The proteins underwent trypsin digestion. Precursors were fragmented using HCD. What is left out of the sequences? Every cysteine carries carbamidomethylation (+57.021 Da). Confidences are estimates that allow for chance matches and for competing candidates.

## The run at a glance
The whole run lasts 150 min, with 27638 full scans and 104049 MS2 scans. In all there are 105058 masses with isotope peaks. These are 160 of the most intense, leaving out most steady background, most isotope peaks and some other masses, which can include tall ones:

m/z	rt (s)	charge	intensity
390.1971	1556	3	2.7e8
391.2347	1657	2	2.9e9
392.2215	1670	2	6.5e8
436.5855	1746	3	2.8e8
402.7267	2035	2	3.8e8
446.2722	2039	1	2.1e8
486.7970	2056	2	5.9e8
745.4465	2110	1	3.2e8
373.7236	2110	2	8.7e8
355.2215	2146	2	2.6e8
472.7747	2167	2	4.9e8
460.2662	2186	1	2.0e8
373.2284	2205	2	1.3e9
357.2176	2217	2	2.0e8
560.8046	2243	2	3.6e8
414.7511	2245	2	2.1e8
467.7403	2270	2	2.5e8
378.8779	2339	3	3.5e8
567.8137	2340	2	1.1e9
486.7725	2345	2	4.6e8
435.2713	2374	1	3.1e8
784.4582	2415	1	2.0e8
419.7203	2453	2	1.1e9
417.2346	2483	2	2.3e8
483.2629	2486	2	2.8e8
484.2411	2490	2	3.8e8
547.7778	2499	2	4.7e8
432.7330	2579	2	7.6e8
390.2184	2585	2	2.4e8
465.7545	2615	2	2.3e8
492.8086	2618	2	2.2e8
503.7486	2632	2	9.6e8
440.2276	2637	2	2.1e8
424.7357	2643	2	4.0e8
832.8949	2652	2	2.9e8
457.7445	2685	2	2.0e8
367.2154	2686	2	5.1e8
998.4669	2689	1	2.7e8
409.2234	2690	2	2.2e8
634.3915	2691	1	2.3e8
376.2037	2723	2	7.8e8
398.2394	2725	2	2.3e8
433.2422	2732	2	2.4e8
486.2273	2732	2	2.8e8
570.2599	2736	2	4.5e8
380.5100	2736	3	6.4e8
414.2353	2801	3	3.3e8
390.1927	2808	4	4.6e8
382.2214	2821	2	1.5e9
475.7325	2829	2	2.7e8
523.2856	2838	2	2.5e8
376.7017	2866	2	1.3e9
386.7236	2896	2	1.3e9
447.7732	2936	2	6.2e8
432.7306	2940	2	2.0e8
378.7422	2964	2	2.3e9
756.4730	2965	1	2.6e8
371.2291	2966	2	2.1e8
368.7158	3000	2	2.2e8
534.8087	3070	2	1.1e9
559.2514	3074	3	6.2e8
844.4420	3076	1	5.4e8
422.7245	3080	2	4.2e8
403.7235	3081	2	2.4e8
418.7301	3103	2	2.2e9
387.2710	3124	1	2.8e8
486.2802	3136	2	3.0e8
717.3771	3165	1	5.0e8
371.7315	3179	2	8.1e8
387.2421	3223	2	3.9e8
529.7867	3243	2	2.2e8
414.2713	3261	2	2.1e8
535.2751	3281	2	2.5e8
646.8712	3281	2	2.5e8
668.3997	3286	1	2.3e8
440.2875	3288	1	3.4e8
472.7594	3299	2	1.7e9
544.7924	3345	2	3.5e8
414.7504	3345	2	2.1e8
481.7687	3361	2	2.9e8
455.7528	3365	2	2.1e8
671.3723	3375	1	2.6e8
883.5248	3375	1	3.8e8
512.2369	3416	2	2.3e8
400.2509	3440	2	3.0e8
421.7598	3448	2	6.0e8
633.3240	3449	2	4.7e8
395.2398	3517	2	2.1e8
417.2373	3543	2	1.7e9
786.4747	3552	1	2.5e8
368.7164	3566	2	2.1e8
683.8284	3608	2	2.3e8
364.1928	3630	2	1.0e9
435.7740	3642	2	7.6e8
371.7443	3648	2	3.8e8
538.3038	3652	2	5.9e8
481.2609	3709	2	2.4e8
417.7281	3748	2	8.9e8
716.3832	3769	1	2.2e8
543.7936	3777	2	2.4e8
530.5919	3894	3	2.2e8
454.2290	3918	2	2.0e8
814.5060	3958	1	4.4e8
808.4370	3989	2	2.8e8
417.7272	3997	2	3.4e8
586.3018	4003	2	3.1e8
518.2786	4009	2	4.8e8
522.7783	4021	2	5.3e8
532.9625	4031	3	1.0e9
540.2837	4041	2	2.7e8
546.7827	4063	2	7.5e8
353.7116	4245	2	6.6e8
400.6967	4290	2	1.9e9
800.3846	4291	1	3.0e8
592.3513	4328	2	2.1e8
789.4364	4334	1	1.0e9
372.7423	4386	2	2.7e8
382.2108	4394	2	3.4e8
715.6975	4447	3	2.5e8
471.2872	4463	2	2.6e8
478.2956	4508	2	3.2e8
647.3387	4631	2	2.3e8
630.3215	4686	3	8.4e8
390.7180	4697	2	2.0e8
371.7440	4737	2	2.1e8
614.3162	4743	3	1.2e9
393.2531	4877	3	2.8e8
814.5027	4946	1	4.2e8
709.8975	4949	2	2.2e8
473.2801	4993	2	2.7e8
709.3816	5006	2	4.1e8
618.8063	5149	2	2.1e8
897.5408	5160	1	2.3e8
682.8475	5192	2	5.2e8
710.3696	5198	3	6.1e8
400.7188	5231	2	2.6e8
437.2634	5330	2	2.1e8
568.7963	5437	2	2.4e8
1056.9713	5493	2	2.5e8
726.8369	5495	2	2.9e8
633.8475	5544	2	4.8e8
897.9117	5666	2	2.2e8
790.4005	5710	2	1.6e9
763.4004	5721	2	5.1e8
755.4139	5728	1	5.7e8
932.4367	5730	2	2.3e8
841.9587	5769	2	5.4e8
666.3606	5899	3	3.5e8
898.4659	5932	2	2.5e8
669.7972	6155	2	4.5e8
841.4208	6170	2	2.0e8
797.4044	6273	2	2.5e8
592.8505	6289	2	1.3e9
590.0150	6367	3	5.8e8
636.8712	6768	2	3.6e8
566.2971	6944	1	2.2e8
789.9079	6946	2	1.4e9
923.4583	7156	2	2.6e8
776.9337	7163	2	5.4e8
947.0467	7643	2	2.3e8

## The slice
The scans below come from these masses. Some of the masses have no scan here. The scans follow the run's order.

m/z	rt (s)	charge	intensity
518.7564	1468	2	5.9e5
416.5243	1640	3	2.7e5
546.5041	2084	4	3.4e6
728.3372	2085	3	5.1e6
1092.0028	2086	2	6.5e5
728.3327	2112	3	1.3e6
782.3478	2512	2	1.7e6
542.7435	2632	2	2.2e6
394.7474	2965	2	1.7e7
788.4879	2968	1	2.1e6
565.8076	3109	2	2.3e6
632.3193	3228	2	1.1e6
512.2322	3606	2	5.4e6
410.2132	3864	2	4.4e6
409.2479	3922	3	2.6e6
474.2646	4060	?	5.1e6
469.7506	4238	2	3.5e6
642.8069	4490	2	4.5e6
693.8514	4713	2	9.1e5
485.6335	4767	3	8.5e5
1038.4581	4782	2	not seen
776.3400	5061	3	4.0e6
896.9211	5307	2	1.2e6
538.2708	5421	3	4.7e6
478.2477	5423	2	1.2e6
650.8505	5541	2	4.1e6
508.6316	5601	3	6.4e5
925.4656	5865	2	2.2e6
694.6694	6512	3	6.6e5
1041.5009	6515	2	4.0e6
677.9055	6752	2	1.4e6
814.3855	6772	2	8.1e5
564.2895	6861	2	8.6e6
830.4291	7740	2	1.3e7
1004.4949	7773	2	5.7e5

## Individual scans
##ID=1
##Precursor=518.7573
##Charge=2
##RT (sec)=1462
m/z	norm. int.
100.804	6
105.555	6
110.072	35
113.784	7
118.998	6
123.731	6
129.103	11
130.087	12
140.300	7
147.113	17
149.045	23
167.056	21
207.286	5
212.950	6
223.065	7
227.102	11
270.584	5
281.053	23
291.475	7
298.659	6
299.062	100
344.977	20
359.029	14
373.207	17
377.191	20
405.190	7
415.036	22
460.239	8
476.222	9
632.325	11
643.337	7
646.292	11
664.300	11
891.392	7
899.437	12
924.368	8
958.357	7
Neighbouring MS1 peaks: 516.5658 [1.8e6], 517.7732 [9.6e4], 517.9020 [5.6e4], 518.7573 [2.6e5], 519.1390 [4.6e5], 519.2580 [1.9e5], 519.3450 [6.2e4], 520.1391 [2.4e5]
Proposed sequence: HD[-18.0106]GIATSPEK
How sure: fairly confident, 85%
Ion assignments: 110.072 [immonium H], 129.103 [y1-H2O], 130.087 [y1-NH3], 147.113 [y1], 373.207 [y3], 377.191 [a4], 405.190 [b4], 460.239 [y4], 476.222 [b5], 632.325 [y6], 646.292 [b7-H2O], 664.300 [b7], 899.437 [y9]

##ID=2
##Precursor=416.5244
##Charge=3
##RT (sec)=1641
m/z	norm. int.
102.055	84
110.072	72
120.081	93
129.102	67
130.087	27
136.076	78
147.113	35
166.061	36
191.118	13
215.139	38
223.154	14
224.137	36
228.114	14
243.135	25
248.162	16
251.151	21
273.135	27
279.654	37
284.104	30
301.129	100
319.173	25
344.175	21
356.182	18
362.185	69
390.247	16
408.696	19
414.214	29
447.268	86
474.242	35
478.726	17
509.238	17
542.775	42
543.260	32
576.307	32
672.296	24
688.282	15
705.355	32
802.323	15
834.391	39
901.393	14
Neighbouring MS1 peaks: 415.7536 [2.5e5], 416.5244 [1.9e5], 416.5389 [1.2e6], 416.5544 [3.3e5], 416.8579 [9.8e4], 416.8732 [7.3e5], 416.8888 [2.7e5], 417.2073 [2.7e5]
Proposed sequence: FAQVNSEHCR
How sure: leaning, 70%
Ion assignments: 102.055 [immonium E], 110.072 [immonium H], 120.081 [immonium F], 191.118 [a2], 301.129 [y4++], 319.173 [a3], 543.260 [b5-NH3], 688.282 [y5], 802.323 [y6], 901.393 [y7]

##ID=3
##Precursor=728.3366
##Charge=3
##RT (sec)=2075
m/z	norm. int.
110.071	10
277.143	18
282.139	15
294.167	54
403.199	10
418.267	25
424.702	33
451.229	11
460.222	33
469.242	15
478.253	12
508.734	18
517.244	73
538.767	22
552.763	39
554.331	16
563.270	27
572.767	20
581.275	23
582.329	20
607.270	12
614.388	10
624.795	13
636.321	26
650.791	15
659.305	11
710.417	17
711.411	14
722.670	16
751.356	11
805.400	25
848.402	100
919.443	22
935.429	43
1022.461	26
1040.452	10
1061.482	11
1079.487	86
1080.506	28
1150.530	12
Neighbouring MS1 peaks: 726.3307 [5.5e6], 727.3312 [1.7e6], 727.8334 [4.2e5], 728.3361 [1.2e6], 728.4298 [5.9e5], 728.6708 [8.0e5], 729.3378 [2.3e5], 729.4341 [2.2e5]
Proposed sequence: HRPGDIENNAGSSPDSATTEK
How sure: confident, 99%
Ion assignments: 110.071 [immonium H], 277.143 [b2-NH3], 282.139 [b5++], 294.167 [b2], 403.199 [b7++], 424.702 [y8++], 460.222 [b8++], 478.253 [y4], 508.734 [b9-NH3++], 517.244 [b9++], 552.763 [b10++], 563.270 [b5], 572.767 [b11-NH3++], 581.275 [b11++], 624.795 [b12++], 636.321 [y6], 659.305 [b13-H2O++], 722.670 [prec-NH3+++], 751.356 [y7], 805.400 [b7], 848.402 [y8], 919.443 [b8], 935.429 [y9], 1022.461 [y10], 1061.482 [y11-H2O], 1079.487 [y11], 1150.530 [y12]

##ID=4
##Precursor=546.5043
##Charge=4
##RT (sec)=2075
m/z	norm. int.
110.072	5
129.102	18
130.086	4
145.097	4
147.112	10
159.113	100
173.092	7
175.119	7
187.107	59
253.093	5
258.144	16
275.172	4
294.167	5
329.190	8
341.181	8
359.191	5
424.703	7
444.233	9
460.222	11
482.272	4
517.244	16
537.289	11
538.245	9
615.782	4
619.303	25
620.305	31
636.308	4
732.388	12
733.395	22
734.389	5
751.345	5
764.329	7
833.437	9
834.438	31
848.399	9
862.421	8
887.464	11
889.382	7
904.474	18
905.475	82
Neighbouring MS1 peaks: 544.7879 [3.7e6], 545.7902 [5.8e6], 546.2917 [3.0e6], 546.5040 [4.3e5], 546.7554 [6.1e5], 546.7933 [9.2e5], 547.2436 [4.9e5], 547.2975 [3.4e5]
The same neutral mass as scan 3, in a different charge state and at about the same time. The peaks in common include scan 3's b2, b8++, b9++, y7, y8 and y8++.
Proposed sequence: HRPGDIENNAGSSPDSATTEK
How sure: fairly confident, 90%
Ion assignments: 110.072 [immonium H], 129.102 [y1-H2O], 130.086 [y1-NH3], 147.112 [y1], 187.107 [b3-H2O++], 258.144 [y2-H2O], 294.167 [b2], 359.191 [y3-H2O], 424.703 [y8++], 460.222 [b8++], 517.244 [b9++], 615.782 [b12-H2O++], 751.345 [y7], 848.399 [y8]
Likely interfering peptide: SVATISQEQK, 2+, precursor 545.79. Ions: 275.172 [y2], 619.303 [y5], 732.388 [y6], 833.437 [y7], 904.474 [y8]

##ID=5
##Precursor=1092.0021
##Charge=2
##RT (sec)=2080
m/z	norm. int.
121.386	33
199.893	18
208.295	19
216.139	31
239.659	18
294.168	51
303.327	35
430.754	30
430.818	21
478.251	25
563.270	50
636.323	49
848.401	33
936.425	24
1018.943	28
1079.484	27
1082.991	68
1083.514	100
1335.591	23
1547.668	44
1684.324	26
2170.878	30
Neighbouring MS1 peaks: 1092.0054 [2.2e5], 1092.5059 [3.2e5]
The same neutral mass as scan 3, at another charge and at about the same time. The peaks in common include scan 3's b2, b5, y4, y6, y8 and y11.
Proposed sequence: HRPGDIENNAGSSPDSATTEK
How sure: fairly confident, 90%
Ion assignments: 294.168 [b2], 478.251 [y4], 563.270 [b5], 636.323 [y6], 848.401 [y8], 936.425 [y19-H2O++], 1018.943 [b20++], 1079.484 [y11], 1082.991 [prec-H2O++], 1335.591 [b13], 1547.668 [b15]

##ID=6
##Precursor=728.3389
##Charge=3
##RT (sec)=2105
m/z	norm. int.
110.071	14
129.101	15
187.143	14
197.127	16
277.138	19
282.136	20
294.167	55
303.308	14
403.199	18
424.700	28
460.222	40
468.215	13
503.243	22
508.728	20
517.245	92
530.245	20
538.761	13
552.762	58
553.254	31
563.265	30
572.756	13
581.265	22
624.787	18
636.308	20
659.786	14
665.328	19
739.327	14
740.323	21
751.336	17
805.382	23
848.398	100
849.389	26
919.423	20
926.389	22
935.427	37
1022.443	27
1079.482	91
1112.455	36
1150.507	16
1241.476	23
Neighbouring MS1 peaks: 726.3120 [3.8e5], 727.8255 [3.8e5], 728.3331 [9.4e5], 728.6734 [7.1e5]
Same neutral mass as scan 5, in a different charge state and at about the same time. Recurring here: that scan's b2, b5, y6, y8 and y11.
Proposed sequence: HRPGDIENNAGSSPDSATTEK
How sure: confident, 99%
Ion assignments: 110.071 [immonium H], 129.101 [y1-H2O], 277.138 [b2-NH3], 282.136 [b5++], 294.167 [b2], 403.199 [b7++], 424.700 [y8++], 460.222 [b8++], 468.215 [y9++], 508.728 [b9-NH3++], 517.245 [b9++], 552.762 [b10++], 563.265 [b5], 572.756 [b11-NH3++], 581.265 [b11++], 624.787 [b12++], 636.308 [y6], 659.786 [b13-NH3++], 751.336 [y7], 805.382 [b7], 848.398 [y8], 919.423 [b8], 935.427 [y9], 1022.443 [y10], 1079.482 [y11], 1150.507 [y12]

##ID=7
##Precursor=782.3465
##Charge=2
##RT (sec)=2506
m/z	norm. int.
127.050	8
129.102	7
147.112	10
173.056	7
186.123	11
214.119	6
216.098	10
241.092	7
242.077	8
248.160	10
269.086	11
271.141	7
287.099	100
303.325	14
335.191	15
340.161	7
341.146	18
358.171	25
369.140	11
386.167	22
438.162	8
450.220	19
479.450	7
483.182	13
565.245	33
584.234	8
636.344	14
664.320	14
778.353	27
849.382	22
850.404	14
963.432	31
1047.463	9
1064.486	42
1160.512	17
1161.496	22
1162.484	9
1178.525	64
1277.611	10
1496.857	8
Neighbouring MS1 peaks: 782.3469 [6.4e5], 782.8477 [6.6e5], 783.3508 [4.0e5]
Proposed sequence: N[+0.9840]GNVNTNANVDDSTK
How sure: fairly confident, 90%
Ion assignments: 129.102 [y1-H2O], 147.112 [y1], 173.056 [b2], 186.123 [int NV-CO], 214.119 [int NV], 216.098 [int NT], 248.160 [y2], 269.086 [b3-H2O], 271.141 [int GNV], 287.099 [b3], 335.191 [y3], 358.171 [a4], 369.140 [b4-NH3], 386.167 [b4], 450.220 [y4], 483.182 [b5-NH3], 565.245 [y5], 584.234 [b6-NH3], 664.320 [y6], 778.353 [y7], 849.382 [y8], 963.432 [y9], 1047.463 [y10-NH3], 1064.486 [y10], 1160.512 [y11-H2O], 1161.496 [y11-NH3], 1178.525 [y11], 1277.611 [y12]

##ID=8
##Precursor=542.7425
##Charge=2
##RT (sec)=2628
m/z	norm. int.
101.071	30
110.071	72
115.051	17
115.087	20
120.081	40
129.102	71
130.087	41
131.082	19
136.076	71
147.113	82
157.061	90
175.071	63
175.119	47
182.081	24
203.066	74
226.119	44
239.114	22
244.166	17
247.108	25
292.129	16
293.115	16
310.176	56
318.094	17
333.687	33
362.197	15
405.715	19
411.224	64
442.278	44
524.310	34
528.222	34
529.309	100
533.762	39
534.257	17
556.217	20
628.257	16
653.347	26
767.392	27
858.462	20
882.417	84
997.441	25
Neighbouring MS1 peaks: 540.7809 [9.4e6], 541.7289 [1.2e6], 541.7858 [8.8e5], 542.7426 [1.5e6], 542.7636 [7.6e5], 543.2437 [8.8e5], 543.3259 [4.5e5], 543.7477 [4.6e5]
Proposed sequence: SDDNELTYK
How sure: confident, 99%
Ion assignments: 129.102 [y1-H2O], 130.087 [y1-NH3], 136.076 [immonium Y], 147.113 [y1], 175.071 [a2], 203.066 [b2], 310.176 [y2], 318.094 [b3], 411.224 [y3], 524.310 [y4], 653.347 [y5], 767.392 [y6], 882.417 [y7], 997.441 [y8]

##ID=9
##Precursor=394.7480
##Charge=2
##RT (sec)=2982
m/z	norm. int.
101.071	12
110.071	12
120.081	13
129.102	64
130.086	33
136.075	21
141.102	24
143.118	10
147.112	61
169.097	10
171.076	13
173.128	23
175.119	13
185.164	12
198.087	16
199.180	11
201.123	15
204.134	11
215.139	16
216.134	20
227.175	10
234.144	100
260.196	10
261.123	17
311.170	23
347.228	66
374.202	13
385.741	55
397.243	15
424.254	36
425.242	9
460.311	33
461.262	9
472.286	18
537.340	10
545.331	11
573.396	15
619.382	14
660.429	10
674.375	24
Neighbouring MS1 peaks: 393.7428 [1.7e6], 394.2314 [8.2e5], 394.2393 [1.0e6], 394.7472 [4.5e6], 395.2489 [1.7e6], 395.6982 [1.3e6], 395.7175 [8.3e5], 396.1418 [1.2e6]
Proposed sequence: QSLIISK
How sure: confident, 99%
Ion assignments: 101.071 [a1], 129.102 [y1-H2O], 130.086 [y1-NH3], 147.112 [y1], 173.128 [int SL-CO], 198.087 [b2-H2O], 199.180 [int LI-CO], 201.123 [int SL], 216.134 [y2-H2O], 227.175 [int LI], 234.144 [y2], 311.170 [b3-H2O], 347.228 [y3], 385.741 [prec-H2O++], 424.254 [b4-H2O], 425.242 [b4-NH3], 460.311 [y4], 537.340 [b5-H2O], 573.396 [y5], 660.429 [y6]

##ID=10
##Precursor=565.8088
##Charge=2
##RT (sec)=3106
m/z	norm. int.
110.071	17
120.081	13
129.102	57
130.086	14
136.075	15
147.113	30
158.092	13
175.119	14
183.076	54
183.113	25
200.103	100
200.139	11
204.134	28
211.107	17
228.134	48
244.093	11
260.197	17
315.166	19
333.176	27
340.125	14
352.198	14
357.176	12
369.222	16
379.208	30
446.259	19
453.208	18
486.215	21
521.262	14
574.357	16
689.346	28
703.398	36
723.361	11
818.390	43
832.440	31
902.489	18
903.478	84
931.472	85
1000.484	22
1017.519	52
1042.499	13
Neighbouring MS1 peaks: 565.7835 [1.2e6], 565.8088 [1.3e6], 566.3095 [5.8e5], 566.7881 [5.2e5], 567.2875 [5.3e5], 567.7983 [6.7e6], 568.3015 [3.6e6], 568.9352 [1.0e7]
Proposed sequence: INAEENTVLK
How sure: confident, 99%
Ion assignments: 129.102 [y1-H2O], 130.086 [y1-NH3], 147.113 [y1], 200.139 [a2], 211.107 [b2-NH3], 228.134 [b2], 260.197 [y2], 315.166 [int NTV], 574.357 [y5], 703.398 [y6], 832.440 [y7], 903.478 [y8], 1000.484 [y9-NH3], 1017.519 [y9]

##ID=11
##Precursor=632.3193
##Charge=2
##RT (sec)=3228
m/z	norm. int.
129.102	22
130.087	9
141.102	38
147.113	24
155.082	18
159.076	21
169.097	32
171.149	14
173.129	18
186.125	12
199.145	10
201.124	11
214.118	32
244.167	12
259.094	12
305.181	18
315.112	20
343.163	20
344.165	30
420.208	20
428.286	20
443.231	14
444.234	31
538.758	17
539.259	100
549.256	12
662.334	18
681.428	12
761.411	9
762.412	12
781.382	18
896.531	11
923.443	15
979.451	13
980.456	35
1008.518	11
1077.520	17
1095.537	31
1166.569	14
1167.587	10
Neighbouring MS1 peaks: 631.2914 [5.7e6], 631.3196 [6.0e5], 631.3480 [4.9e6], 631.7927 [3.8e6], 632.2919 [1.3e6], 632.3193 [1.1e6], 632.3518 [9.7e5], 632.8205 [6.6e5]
Proposed sequence: PASGGLFGQSAGSK
How sure: fairly confident, 85%
Ion assignments: 129.102 [y1-H2O], 130.087 [y1-NH3], 141.102 [a2], 147.113 [y1], 169.097 [b2], 539.259 [y12-H2O++], 781.382 [y8], 1008.518 [y11], 1077.520 [y12-H2O], 1095.537 [y12], 1166.569 [y13]

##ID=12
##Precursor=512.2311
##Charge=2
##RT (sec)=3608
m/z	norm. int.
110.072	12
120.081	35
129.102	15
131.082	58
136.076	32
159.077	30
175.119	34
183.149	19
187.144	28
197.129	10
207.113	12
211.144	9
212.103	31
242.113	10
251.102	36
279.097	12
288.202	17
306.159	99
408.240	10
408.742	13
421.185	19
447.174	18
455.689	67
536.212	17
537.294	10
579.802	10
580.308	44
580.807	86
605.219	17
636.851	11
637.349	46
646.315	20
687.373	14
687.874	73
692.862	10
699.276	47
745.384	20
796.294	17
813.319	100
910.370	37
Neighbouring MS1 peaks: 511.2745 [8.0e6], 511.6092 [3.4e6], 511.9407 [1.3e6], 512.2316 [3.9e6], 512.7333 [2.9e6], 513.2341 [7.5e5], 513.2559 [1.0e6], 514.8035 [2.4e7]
Proposed sequence: LPNYDDMR
How sure: confident, 99%
Ion assignments: 136.076 [immonium Y], 175.119 [y1], 183.149 [a2], 211.144 [b2], 212.103 [int PN], 251.102 [int YD-CO], 279.097 [int YD], 306.159 [y2], 421.185 [y3], 447.174 [y7-NH3++], 455.689 [y7++], 536.212 [y4], 605.219 [int PNYDD], 699.276 [y5], 796.294 [y6-NH3], 813.319 [y6], 910.370 [y7]

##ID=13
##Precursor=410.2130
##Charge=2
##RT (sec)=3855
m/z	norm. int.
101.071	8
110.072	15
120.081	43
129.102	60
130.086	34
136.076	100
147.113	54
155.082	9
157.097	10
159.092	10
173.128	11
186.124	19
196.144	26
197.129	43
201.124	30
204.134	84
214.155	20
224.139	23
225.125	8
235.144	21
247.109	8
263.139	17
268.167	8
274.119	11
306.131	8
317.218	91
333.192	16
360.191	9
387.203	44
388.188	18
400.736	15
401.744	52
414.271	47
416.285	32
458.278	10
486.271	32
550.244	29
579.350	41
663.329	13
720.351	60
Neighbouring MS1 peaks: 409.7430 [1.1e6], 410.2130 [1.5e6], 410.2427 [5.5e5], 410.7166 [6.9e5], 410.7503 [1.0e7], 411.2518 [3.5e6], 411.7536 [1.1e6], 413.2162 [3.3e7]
Proposed sequence: VGLGCWK
How sure: confident, 99%
Ion assignments: 129.102 [a2], 130.086 [y1-NH3], 147.113 [y1], 157.097 [b2], 159.092 [immonium W], 333.192 [y2], 550.244 [y4], 663.329 [y5], 720.351 [y6]

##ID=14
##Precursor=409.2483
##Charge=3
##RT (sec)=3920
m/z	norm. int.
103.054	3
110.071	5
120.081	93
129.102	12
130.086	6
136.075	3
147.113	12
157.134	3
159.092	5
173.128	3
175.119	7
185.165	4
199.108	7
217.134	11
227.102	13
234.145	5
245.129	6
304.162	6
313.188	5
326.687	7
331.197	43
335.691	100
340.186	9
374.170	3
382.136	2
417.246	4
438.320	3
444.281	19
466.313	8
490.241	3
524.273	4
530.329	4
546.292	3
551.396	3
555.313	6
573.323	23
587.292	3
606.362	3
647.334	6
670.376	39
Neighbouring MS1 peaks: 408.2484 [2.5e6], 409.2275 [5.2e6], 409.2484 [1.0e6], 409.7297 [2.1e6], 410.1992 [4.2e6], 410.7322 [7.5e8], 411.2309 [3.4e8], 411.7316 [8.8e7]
Proposed sequence: LRPVITELER
How sure: fairly confident, 90%
Ion assignments: 175.119 [y1], 304.162 [y2], 417.246 [y3], 438.320 [a4], 466.313 [b4], 546.292 [y4], 647.334 [y5]

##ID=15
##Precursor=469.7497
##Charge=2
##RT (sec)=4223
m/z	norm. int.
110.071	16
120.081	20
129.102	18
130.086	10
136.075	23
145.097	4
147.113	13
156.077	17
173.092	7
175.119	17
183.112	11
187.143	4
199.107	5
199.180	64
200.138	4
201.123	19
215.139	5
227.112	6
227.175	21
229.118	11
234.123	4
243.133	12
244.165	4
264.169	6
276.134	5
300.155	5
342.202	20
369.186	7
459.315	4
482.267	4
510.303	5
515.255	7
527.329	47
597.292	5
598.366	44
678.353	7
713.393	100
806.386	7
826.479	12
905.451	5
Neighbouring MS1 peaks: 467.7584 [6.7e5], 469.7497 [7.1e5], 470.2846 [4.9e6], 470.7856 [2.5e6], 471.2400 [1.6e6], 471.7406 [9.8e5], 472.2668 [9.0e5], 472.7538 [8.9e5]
Proposed sequence: EVLDIAAAH
How sure: fairly confident, 85%
Ion assignments: 110.071 [immonium H], 156.077 [y1], 201.123 [a2], 227.112 [y2], 229.118 [b2], 342.202 [b3], 369.186 [y4], 482.267 [y5], 597.292 [y6]

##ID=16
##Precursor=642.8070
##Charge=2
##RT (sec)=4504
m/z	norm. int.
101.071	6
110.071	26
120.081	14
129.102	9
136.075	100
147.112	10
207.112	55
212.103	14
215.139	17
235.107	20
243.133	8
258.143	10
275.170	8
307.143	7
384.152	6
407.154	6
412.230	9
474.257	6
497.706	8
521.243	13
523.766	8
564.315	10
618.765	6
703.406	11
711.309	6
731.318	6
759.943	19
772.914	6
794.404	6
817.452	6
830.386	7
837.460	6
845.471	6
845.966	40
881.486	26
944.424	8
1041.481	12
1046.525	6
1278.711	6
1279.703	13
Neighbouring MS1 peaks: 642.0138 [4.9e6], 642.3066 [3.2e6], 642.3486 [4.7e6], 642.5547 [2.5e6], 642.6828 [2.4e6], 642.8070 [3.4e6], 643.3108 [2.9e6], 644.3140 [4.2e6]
Proposed sequence: LEPNVNFYCK at M+1
How sure: confident, 99%
Ion assignments: 120.081 [immonium F], 129.102 [y1-H2O], 136.075 [immonium Y], 147.112 [y1], 215.139 [a2], 243.133 [b2], 307.143 [y2], 521.243 [y8++], 731.318 [y5], 830.386 [y6], 944.424 [y7], 1041.481 [y8]

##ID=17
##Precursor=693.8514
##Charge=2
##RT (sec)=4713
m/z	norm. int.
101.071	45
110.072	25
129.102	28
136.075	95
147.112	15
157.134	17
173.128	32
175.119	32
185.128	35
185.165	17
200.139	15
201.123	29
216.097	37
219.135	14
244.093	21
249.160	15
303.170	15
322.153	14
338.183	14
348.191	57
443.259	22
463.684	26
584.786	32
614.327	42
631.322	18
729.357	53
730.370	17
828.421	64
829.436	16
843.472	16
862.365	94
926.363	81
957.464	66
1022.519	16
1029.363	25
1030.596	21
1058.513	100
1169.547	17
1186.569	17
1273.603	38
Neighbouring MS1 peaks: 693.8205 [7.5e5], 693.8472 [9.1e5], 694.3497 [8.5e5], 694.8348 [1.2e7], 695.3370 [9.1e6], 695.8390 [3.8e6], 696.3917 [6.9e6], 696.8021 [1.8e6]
Proposed sequence: ISQTEVDYLYR
How sure: confident, 99%
Ion assignments: 101.071 [immonium Q], 136.075 [immonium Y], 173.128 [a2], 175.119 [y1], 201.123 [b2], 216.097 [int SQ], 338.183 [y2], 584.786 [y9-H2O++], 614.327 [y4], 729.357 [y5], 828.421 [y6], 957.464 [y7], 1058.513 [y8], 1169.547 [y9-NH3], 1186.569 [y9], 1273.603 [y10]

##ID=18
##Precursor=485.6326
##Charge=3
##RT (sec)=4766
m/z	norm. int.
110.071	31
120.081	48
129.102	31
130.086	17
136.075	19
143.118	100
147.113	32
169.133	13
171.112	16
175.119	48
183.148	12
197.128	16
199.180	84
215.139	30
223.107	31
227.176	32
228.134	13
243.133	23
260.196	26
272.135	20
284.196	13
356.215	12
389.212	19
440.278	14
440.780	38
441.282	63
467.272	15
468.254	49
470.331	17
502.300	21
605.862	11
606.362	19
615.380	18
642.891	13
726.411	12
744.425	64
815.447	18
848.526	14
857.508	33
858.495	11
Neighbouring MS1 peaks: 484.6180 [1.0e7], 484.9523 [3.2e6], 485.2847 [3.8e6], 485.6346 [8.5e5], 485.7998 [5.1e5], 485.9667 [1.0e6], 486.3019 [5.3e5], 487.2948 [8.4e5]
Proposed sequence: GIGIHHSGLLPILK
How sure: fairly confident, 90%
Ion assignments: 110.071 [immonium H], 129.102 [y1-H2O], 130.086 [y1-NH3], 143.118 [a2], 147.113 [y1], 171.112 [b2], 228.134 [b3], 260.196 [y2], 284.196 [int IGI], 470.331 [y4], 605.862 [y11-NH3++], 642.891 [y12++]
Likely interfering peptide: ILELLNQK, 2+, precursor 485.80. Ions: 227.176 [b2], 356.215 [b3], 389.212 [y3], 502.300 [y4], 615.380 [y5], 744.425 [y6], 857.508 [y7]

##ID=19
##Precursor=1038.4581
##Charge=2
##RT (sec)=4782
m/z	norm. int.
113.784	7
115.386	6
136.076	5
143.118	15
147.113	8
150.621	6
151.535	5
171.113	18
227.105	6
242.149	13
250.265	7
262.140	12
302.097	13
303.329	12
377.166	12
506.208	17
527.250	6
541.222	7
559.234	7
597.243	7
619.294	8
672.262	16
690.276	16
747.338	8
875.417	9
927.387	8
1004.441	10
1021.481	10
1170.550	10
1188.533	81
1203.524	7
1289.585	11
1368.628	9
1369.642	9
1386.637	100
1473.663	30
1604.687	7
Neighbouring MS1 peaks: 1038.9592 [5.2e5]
Proposed sequence: GLADDMSPTPSEQQIEDDK
How sure: confident, 99%
Ion assignments: 143.118 [a2], 147.113 [y1], 171.113 [b2], 242.149 [b3], 262.140 [y2], 302.097 [int ADD], 377.166 [y3], 506.208 [y4], 619.294 [y5], 672.262 [b7-H2O], 690.276 [b7], 875.417 [y7], 1004.441 [y8], 1188.533 [y10], 1289.585 [y11], 1368.628 [y12-H2O], 1369.642 [y12-H2O isotope], 1386.637 [y12], 1473.663 [y13]

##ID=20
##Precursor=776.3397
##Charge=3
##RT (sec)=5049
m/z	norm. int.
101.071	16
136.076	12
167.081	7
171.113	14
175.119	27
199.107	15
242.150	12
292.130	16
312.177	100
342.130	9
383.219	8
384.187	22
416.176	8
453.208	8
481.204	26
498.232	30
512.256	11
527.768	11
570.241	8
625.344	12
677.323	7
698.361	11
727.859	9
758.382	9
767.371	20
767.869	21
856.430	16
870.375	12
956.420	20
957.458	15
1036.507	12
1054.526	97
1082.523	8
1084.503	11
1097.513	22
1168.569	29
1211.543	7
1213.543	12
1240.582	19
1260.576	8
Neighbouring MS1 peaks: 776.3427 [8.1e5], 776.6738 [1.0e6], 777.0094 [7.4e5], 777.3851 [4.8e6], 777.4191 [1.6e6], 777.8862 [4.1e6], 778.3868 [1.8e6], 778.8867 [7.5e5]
Proposed sequence: ADQTPEDLDMEDNDIIEAHR
How sure: fairly confident, 90%
Ion assignments: 101.071 [immonium Q], 175.119 [y1], 312.177 [y2], 342.130 [int PED], 383.219 [y3], 416.176 [b4], 512.256 [y4], 570.241 [int PEDLD], 625.344 [y5], 870.375 [b8], 956.420 [y16++], 1082.523 [y9], 1211.543 [y10]

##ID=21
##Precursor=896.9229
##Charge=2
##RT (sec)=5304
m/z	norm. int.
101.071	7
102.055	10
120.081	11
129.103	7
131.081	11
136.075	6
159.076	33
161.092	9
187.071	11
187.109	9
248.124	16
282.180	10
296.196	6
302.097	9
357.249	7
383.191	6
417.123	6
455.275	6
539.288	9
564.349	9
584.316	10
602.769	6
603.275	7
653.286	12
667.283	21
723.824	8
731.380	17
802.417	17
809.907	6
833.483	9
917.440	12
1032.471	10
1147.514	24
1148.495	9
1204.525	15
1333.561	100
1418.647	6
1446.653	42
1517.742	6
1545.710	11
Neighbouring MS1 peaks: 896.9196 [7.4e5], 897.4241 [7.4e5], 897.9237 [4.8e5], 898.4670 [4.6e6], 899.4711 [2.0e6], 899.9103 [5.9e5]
Proposed sequence: RLGQEFADDDGELVSAA
How sure: confident, 99%
Ion assignments: 101.071 [immonium Q], 102.055 [immonium E], 120.081 [immonium F], 131.081 [int SA-CO], 159.076 [int SA], 161.092 [y2], 187.071 [int AD], 187.109 [int VS], 248.124 [y3], 302.097 [int ADD], 417.123 [int ADDD], 455.275 [b4], 584.316 [b5], 602.769 [b11++], 603.275 [b11++ isotope], 667.283 [b12++], 723.824 [b13++], 731.380 [b6], 802.417 [b7], 917.440 [b8], 1032.471 [b9], 1147.514 [b10], 1204.525 [b11], 1333.561 [b12], 1418.647 [a13], 1446.653 [b13], 1545.710 [b14]

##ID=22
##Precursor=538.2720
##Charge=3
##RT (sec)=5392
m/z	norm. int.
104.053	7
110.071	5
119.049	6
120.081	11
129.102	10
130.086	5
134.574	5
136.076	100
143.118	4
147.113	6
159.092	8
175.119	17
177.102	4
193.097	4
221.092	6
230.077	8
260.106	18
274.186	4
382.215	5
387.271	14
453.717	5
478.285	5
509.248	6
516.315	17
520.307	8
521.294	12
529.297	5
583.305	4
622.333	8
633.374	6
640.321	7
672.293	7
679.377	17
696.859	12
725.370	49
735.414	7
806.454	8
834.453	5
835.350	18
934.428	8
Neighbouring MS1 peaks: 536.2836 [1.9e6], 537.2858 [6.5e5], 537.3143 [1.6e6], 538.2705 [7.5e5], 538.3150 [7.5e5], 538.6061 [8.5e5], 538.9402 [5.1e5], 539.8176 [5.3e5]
Proposed sequence: YGLDRDDVYELVR
How sure: confident, 99%
Ion assignments: 136.076 [immonium Y], 175.119 [y1], 193.097 [a2], 221.092 [b2], 274.186 [y2], 387.271 [y3], 516.315 [y4], 640.321 [y10++], 679.377 [y5], 696.859 [y11++], 725.370 [y12++], 835.350 [b7], 934.428 [b8]

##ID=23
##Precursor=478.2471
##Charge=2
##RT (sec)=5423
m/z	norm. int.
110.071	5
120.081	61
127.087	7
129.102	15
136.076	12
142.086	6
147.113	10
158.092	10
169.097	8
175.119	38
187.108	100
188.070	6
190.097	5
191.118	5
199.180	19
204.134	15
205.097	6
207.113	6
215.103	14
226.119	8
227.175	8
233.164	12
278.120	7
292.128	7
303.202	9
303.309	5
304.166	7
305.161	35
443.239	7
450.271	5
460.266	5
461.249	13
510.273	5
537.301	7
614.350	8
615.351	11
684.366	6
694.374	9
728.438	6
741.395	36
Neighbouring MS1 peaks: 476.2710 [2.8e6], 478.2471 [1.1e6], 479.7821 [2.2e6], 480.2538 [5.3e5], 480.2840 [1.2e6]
Proposed sequence: DVGFSFVGK
How sure: confident, 99%
Ion assignments: 120.081 [immonium F], 129.102 [y1-H2O], 147.113 [y1], 187.108 [a2], 204.134 [y2], 205.097 [int GF], 215.103 [b2], 292.128 [int GFS], 303.202 [y3], 304.166 [int VGF], 450.271 [y4], 537.301 [y5], 684.366 [y6], 741.395 [y7]

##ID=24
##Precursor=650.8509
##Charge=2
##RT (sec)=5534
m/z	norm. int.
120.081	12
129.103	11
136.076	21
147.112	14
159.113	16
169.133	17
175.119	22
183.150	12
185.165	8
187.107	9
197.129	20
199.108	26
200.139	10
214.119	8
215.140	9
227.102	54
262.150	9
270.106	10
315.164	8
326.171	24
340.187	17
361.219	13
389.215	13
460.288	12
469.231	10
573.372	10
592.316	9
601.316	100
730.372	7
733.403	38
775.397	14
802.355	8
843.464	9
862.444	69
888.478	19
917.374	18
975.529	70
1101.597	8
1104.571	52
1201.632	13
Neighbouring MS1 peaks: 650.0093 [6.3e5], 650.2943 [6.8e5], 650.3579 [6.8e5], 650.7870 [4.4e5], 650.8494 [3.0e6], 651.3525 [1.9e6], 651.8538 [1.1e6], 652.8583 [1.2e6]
Proposed sequence: VPEIECLVVSR
How sure: confident, 99%
Ion assignments: 159.113 [int VS-CO], 169.133 [a2], 175.119 [y1], 187.107 [int VS], 197.129 [b2], 199.108 [int PE-CO], 227.102 [int PE], 262.150 [y2], 326.171 [b3], 340.187 [int PEI], 361.219 [y3], 460.288 [y4], 469.231 [int PEIE], 573.372 [y5], 592.316 [y10-H2O++], 601.316 [y10++], 733.403 [y6], 862.444 [y7], 975.529 [y8], 1104.571 [y9], 1201.632 [y10]
Likely interfering peptide: VTNVLDVVTEGR, 2+, precursor 651.36. Ions: 315.164 [b3], 775.397 [y7], 888.478 [y8], 1101.597 [y10]

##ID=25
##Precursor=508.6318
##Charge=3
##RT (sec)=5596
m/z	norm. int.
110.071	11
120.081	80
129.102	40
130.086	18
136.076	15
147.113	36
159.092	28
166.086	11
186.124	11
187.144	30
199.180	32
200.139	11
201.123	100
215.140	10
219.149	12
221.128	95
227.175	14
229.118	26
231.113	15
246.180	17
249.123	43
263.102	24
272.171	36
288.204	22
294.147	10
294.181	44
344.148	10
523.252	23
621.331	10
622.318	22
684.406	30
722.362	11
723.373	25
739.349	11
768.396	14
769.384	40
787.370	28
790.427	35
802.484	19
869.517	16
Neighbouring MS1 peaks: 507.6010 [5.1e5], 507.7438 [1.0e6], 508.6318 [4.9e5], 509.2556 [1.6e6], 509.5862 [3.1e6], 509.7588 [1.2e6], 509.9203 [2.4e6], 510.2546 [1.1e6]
Proposed sequence: VDDLVLGKPLADLR
How sure: tentative, 55%
Ion assignments: 288.204 [y2], 294.181 [y5++], 684.406 [y6], 869.517 [y8]

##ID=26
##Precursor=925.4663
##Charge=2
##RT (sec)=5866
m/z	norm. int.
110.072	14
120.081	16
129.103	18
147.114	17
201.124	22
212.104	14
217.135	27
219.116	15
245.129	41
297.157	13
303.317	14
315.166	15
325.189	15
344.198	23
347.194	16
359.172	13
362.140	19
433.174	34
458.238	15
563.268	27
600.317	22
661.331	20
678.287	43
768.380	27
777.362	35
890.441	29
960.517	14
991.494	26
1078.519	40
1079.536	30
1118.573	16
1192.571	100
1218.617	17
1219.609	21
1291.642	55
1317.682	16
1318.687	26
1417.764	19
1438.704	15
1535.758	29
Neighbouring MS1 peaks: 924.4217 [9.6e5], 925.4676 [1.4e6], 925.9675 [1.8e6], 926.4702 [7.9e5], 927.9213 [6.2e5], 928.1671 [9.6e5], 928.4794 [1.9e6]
Proposed sequence: ISNPFVNSTLVDTDAEK
How sure: confident, 99%
Ion assignments: 120.081 [immonium F], 129.103 [y1-H2O], 147.114 [y1], 201.124 [b2], 212.104 [int NP], 217.135 [int PF-CO], 245.129 [int PF], 297.157 [b3-H2O], 315.166 [b3], 344.198 [int PFV], 347.194 [y3], 359.172 [int NPF], 458.238 [int NPFV], 563.268 [y5], 678.287 [y6], 768.380 [y14++], 777.362 [y7], 890.441 [y8], 991.494 [y9], 1078.519 [y10], 1192.571 [y11], 1291.642 [y12], 1438.704 [y13], 1535.758 [y14]

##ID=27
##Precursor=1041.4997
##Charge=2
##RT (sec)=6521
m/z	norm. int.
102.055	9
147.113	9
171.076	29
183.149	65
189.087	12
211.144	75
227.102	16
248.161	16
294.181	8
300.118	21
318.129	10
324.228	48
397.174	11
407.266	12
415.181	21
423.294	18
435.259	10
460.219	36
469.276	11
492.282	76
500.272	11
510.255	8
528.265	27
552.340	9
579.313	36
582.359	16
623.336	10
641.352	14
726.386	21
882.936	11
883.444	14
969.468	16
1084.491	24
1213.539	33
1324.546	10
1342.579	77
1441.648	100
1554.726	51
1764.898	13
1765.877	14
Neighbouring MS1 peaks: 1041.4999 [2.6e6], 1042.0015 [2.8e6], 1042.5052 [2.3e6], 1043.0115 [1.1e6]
Proposed sequence: STEPIIVEEDNEFSPFTK
How sure: confident, 99%
Ion assignments: 102.055 [immonium E], 147.113 [y1], 171.076 [b2-H2O], 183.149 [int PI-CO], 189.087 [b2], 211.144 [int PI], 227.102 [int EP], 248.161 [y2], 300.118 [b3-H2O], 318.129 [b3], 324.228 [int PII], 397.174 [b4-H2O], 415.181 [b4], 423.294 [int PIIV], 492.282 [y4], 500.272 [a5], 510.255 [b5-H2O], 528.265 [b5], 552.340 [int PIIVE], 579.313 [y5], 623.336 [b6-H2O], 641.352 [b6], 726.386 [y6], 882.936 [y15++], 883.444 [y15++ isotope], 969.468 [y8], 1084.491 [y9], 1213.539 [y10], 1342.579 [y11], 1441.648 [y12], 1554.726 [y13]

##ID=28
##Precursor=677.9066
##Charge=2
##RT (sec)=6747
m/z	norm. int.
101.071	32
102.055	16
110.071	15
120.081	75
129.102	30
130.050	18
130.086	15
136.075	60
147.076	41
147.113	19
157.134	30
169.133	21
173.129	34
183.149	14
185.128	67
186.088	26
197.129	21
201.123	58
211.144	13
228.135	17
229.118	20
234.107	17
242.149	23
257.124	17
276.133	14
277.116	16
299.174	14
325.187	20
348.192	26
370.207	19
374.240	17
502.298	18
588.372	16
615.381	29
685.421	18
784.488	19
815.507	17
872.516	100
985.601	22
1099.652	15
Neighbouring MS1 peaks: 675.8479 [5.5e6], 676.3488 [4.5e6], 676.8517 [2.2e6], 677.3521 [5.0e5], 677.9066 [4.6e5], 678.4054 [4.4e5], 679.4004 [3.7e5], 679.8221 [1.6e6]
Proposed sequence: LAANLGSILQNLK
How sure: confident, 99%
Ion assignments: 101.071 [immonium Q], 129.102 [y1-H2O], 130.086 [y1-NH3], 147.113 [y1], 157.134 [a2], 185.128 [b2], 257.124 [int AAN], 370.207 [b4], 374.240 [y3], 502.298 [y4], 615.381 [y5], 815.507 [y7], 872.516 [y8], 985.601 [y9], 1099.652 [y10]

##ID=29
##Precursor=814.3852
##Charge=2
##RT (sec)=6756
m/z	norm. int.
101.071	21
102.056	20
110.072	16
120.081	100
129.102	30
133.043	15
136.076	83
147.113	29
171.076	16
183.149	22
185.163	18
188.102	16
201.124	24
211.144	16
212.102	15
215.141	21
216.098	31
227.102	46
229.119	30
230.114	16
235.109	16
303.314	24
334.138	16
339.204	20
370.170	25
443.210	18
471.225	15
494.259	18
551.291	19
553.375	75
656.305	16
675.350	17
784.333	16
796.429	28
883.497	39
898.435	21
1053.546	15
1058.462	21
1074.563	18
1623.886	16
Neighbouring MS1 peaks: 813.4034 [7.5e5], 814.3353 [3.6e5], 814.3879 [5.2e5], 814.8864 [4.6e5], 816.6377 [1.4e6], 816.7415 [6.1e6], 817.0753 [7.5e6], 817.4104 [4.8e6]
Proposed sequence: LDLDLCEAFGPSYK
How sure: fairly confident, 90%
Ion assignments: 102.056 [immonium E], 120.081 [immonium F], 129.102 [y1-H2O], 133.043 [immonium C(cam)], 136.076 [immonium Y], 147.113 [y1], 201.124 [a2], 229.119 [b2], 494.259 [y4], 551.291 [y5], 898.435 [y8], 1058.462 [y9]

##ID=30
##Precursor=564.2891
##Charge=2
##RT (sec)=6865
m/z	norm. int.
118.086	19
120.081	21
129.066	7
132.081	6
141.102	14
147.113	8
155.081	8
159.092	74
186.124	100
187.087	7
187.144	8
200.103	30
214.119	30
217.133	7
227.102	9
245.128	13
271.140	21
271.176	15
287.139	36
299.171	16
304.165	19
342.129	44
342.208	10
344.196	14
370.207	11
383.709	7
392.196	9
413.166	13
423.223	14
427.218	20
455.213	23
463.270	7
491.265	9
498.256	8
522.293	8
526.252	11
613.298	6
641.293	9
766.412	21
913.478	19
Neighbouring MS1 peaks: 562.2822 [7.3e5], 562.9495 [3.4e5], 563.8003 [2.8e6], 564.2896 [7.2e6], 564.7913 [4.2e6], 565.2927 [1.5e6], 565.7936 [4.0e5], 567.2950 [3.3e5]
Proposed sequence: AGAVAPEDIWV
How sure: confident, 99%
Ion assignments: 118.086 [y1], 129.066 [b2], 159.092 [immonium W], 200.103 [b3], 271.176 [a4], 299.171 [b4], 304.165 [y2], 342.129 [int PED], 370.207 [b5], 413.166 [int APED], 455.213 [int PEDI], 641.293 [int PEDIW]

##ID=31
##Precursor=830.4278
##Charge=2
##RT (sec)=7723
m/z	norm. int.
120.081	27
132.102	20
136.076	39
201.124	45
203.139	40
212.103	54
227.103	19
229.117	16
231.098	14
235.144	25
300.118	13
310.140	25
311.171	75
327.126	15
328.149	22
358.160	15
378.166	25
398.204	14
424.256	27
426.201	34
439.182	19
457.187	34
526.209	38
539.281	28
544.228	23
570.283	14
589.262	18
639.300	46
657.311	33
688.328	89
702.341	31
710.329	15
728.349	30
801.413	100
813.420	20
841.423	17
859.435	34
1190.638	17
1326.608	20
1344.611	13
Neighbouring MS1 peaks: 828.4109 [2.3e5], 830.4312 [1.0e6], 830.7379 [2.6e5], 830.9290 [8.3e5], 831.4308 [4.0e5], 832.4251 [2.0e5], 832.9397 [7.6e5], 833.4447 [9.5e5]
Proposed sequence: YVDPNVLPETESLAL
How sure: confident, 99%
Ion assignments: 132.102 [y1], 136.076 [immonium Y], 203.139 [y2], 235.144 [a2], 310.140 [int PET-H2O], 311.171 [int PNV], 328.149 [int PET], 378.166 [b3], 424.256 [int PNVL], 426.201 [int VDPN], 544.228 [int PETES], 589.262 [b5], 657.311 [int PETESL], 688.328 [b6], 801.413 [b7], 841.423 [y8-H2O], 859.435 [y8], 1326.608 [b12-H2O]

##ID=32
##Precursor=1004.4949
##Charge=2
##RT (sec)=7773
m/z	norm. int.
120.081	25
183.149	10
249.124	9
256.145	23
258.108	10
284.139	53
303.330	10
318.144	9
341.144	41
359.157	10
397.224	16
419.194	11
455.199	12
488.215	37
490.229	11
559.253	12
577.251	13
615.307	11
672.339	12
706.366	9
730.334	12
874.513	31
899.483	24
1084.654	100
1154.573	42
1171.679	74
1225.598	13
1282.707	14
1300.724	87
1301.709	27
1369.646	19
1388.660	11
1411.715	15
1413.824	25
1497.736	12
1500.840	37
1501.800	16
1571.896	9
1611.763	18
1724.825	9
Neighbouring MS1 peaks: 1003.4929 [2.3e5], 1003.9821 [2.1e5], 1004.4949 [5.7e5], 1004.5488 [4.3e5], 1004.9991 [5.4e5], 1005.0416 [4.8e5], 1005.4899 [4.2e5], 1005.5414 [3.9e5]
Proposed sequence: PWLNGAGSAPLVDDFFSSK
How sure: fairly confident, 90%
Ion assignments: 120.081 [immonium F], 256.145 [a2], 284.139 [b2], 397.224 [b3], 615.307 [y5], 730.334 [y6], 1154.573 [y10], 1225.598 [y11], 1369.646 [y13], 1497.736 [y15], 1611.763 [y16], 1724.825 [y17]

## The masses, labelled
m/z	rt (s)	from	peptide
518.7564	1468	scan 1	HD[-18.0106]GIATSPEK
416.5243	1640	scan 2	FAQVNSEHCR (uncertain)
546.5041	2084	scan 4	HRPGDIENNAGSSPDSATTEK
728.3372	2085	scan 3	HRPGDIENNAGSSPDSATTEK
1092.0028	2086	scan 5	HRPGDIENNAGSSPDSATTEK
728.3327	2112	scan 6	HRPGDIENNAGSSPDSATTEK
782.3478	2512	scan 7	N[+0.9840]GNVNTNANVDDSTK
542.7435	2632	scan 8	SDDNELTYK
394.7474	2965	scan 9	QSLIISK
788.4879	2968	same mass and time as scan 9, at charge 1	QSLIISK
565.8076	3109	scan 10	INAEENTVLK
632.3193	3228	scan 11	PASGGLFGQSAGSK
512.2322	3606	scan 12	LPNYDDMR
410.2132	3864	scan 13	VGLGCWK
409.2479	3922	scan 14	LRPVITELER
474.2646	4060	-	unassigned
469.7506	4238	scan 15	EVLDIAAAH
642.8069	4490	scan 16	LEPNVNFYCK at M+1
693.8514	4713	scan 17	ISQTEVDYLYR
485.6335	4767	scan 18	GIGIHHSGLLPILK
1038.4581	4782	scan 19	GLADDMSPTPSEQQIEDDK
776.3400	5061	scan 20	ADQTPEDLDMEDNDIIEAHR
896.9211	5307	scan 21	RLGQEFADDDGELVSAA
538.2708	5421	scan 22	YGLDRDDVYELVR
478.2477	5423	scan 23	DVGFSFVGK
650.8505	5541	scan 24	VPEIECLVVSR
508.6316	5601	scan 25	VDDLVLGKPLADLR (uncertain)
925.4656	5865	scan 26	ISNPFVNSTLVDTDAEK
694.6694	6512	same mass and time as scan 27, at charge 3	STEPIIVEEDNEFSPFTK
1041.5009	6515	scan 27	STEPIIVEEDNEFSPFTK
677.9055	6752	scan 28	LAANLGSILQNLK
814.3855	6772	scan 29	LDLDLCEAFGPSYK
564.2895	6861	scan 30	AGAVAPEDIWV
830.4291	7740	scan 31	YVDPNVLPETESLAL
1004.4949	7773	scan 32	PWLNGAGSAPLVDDFFSSK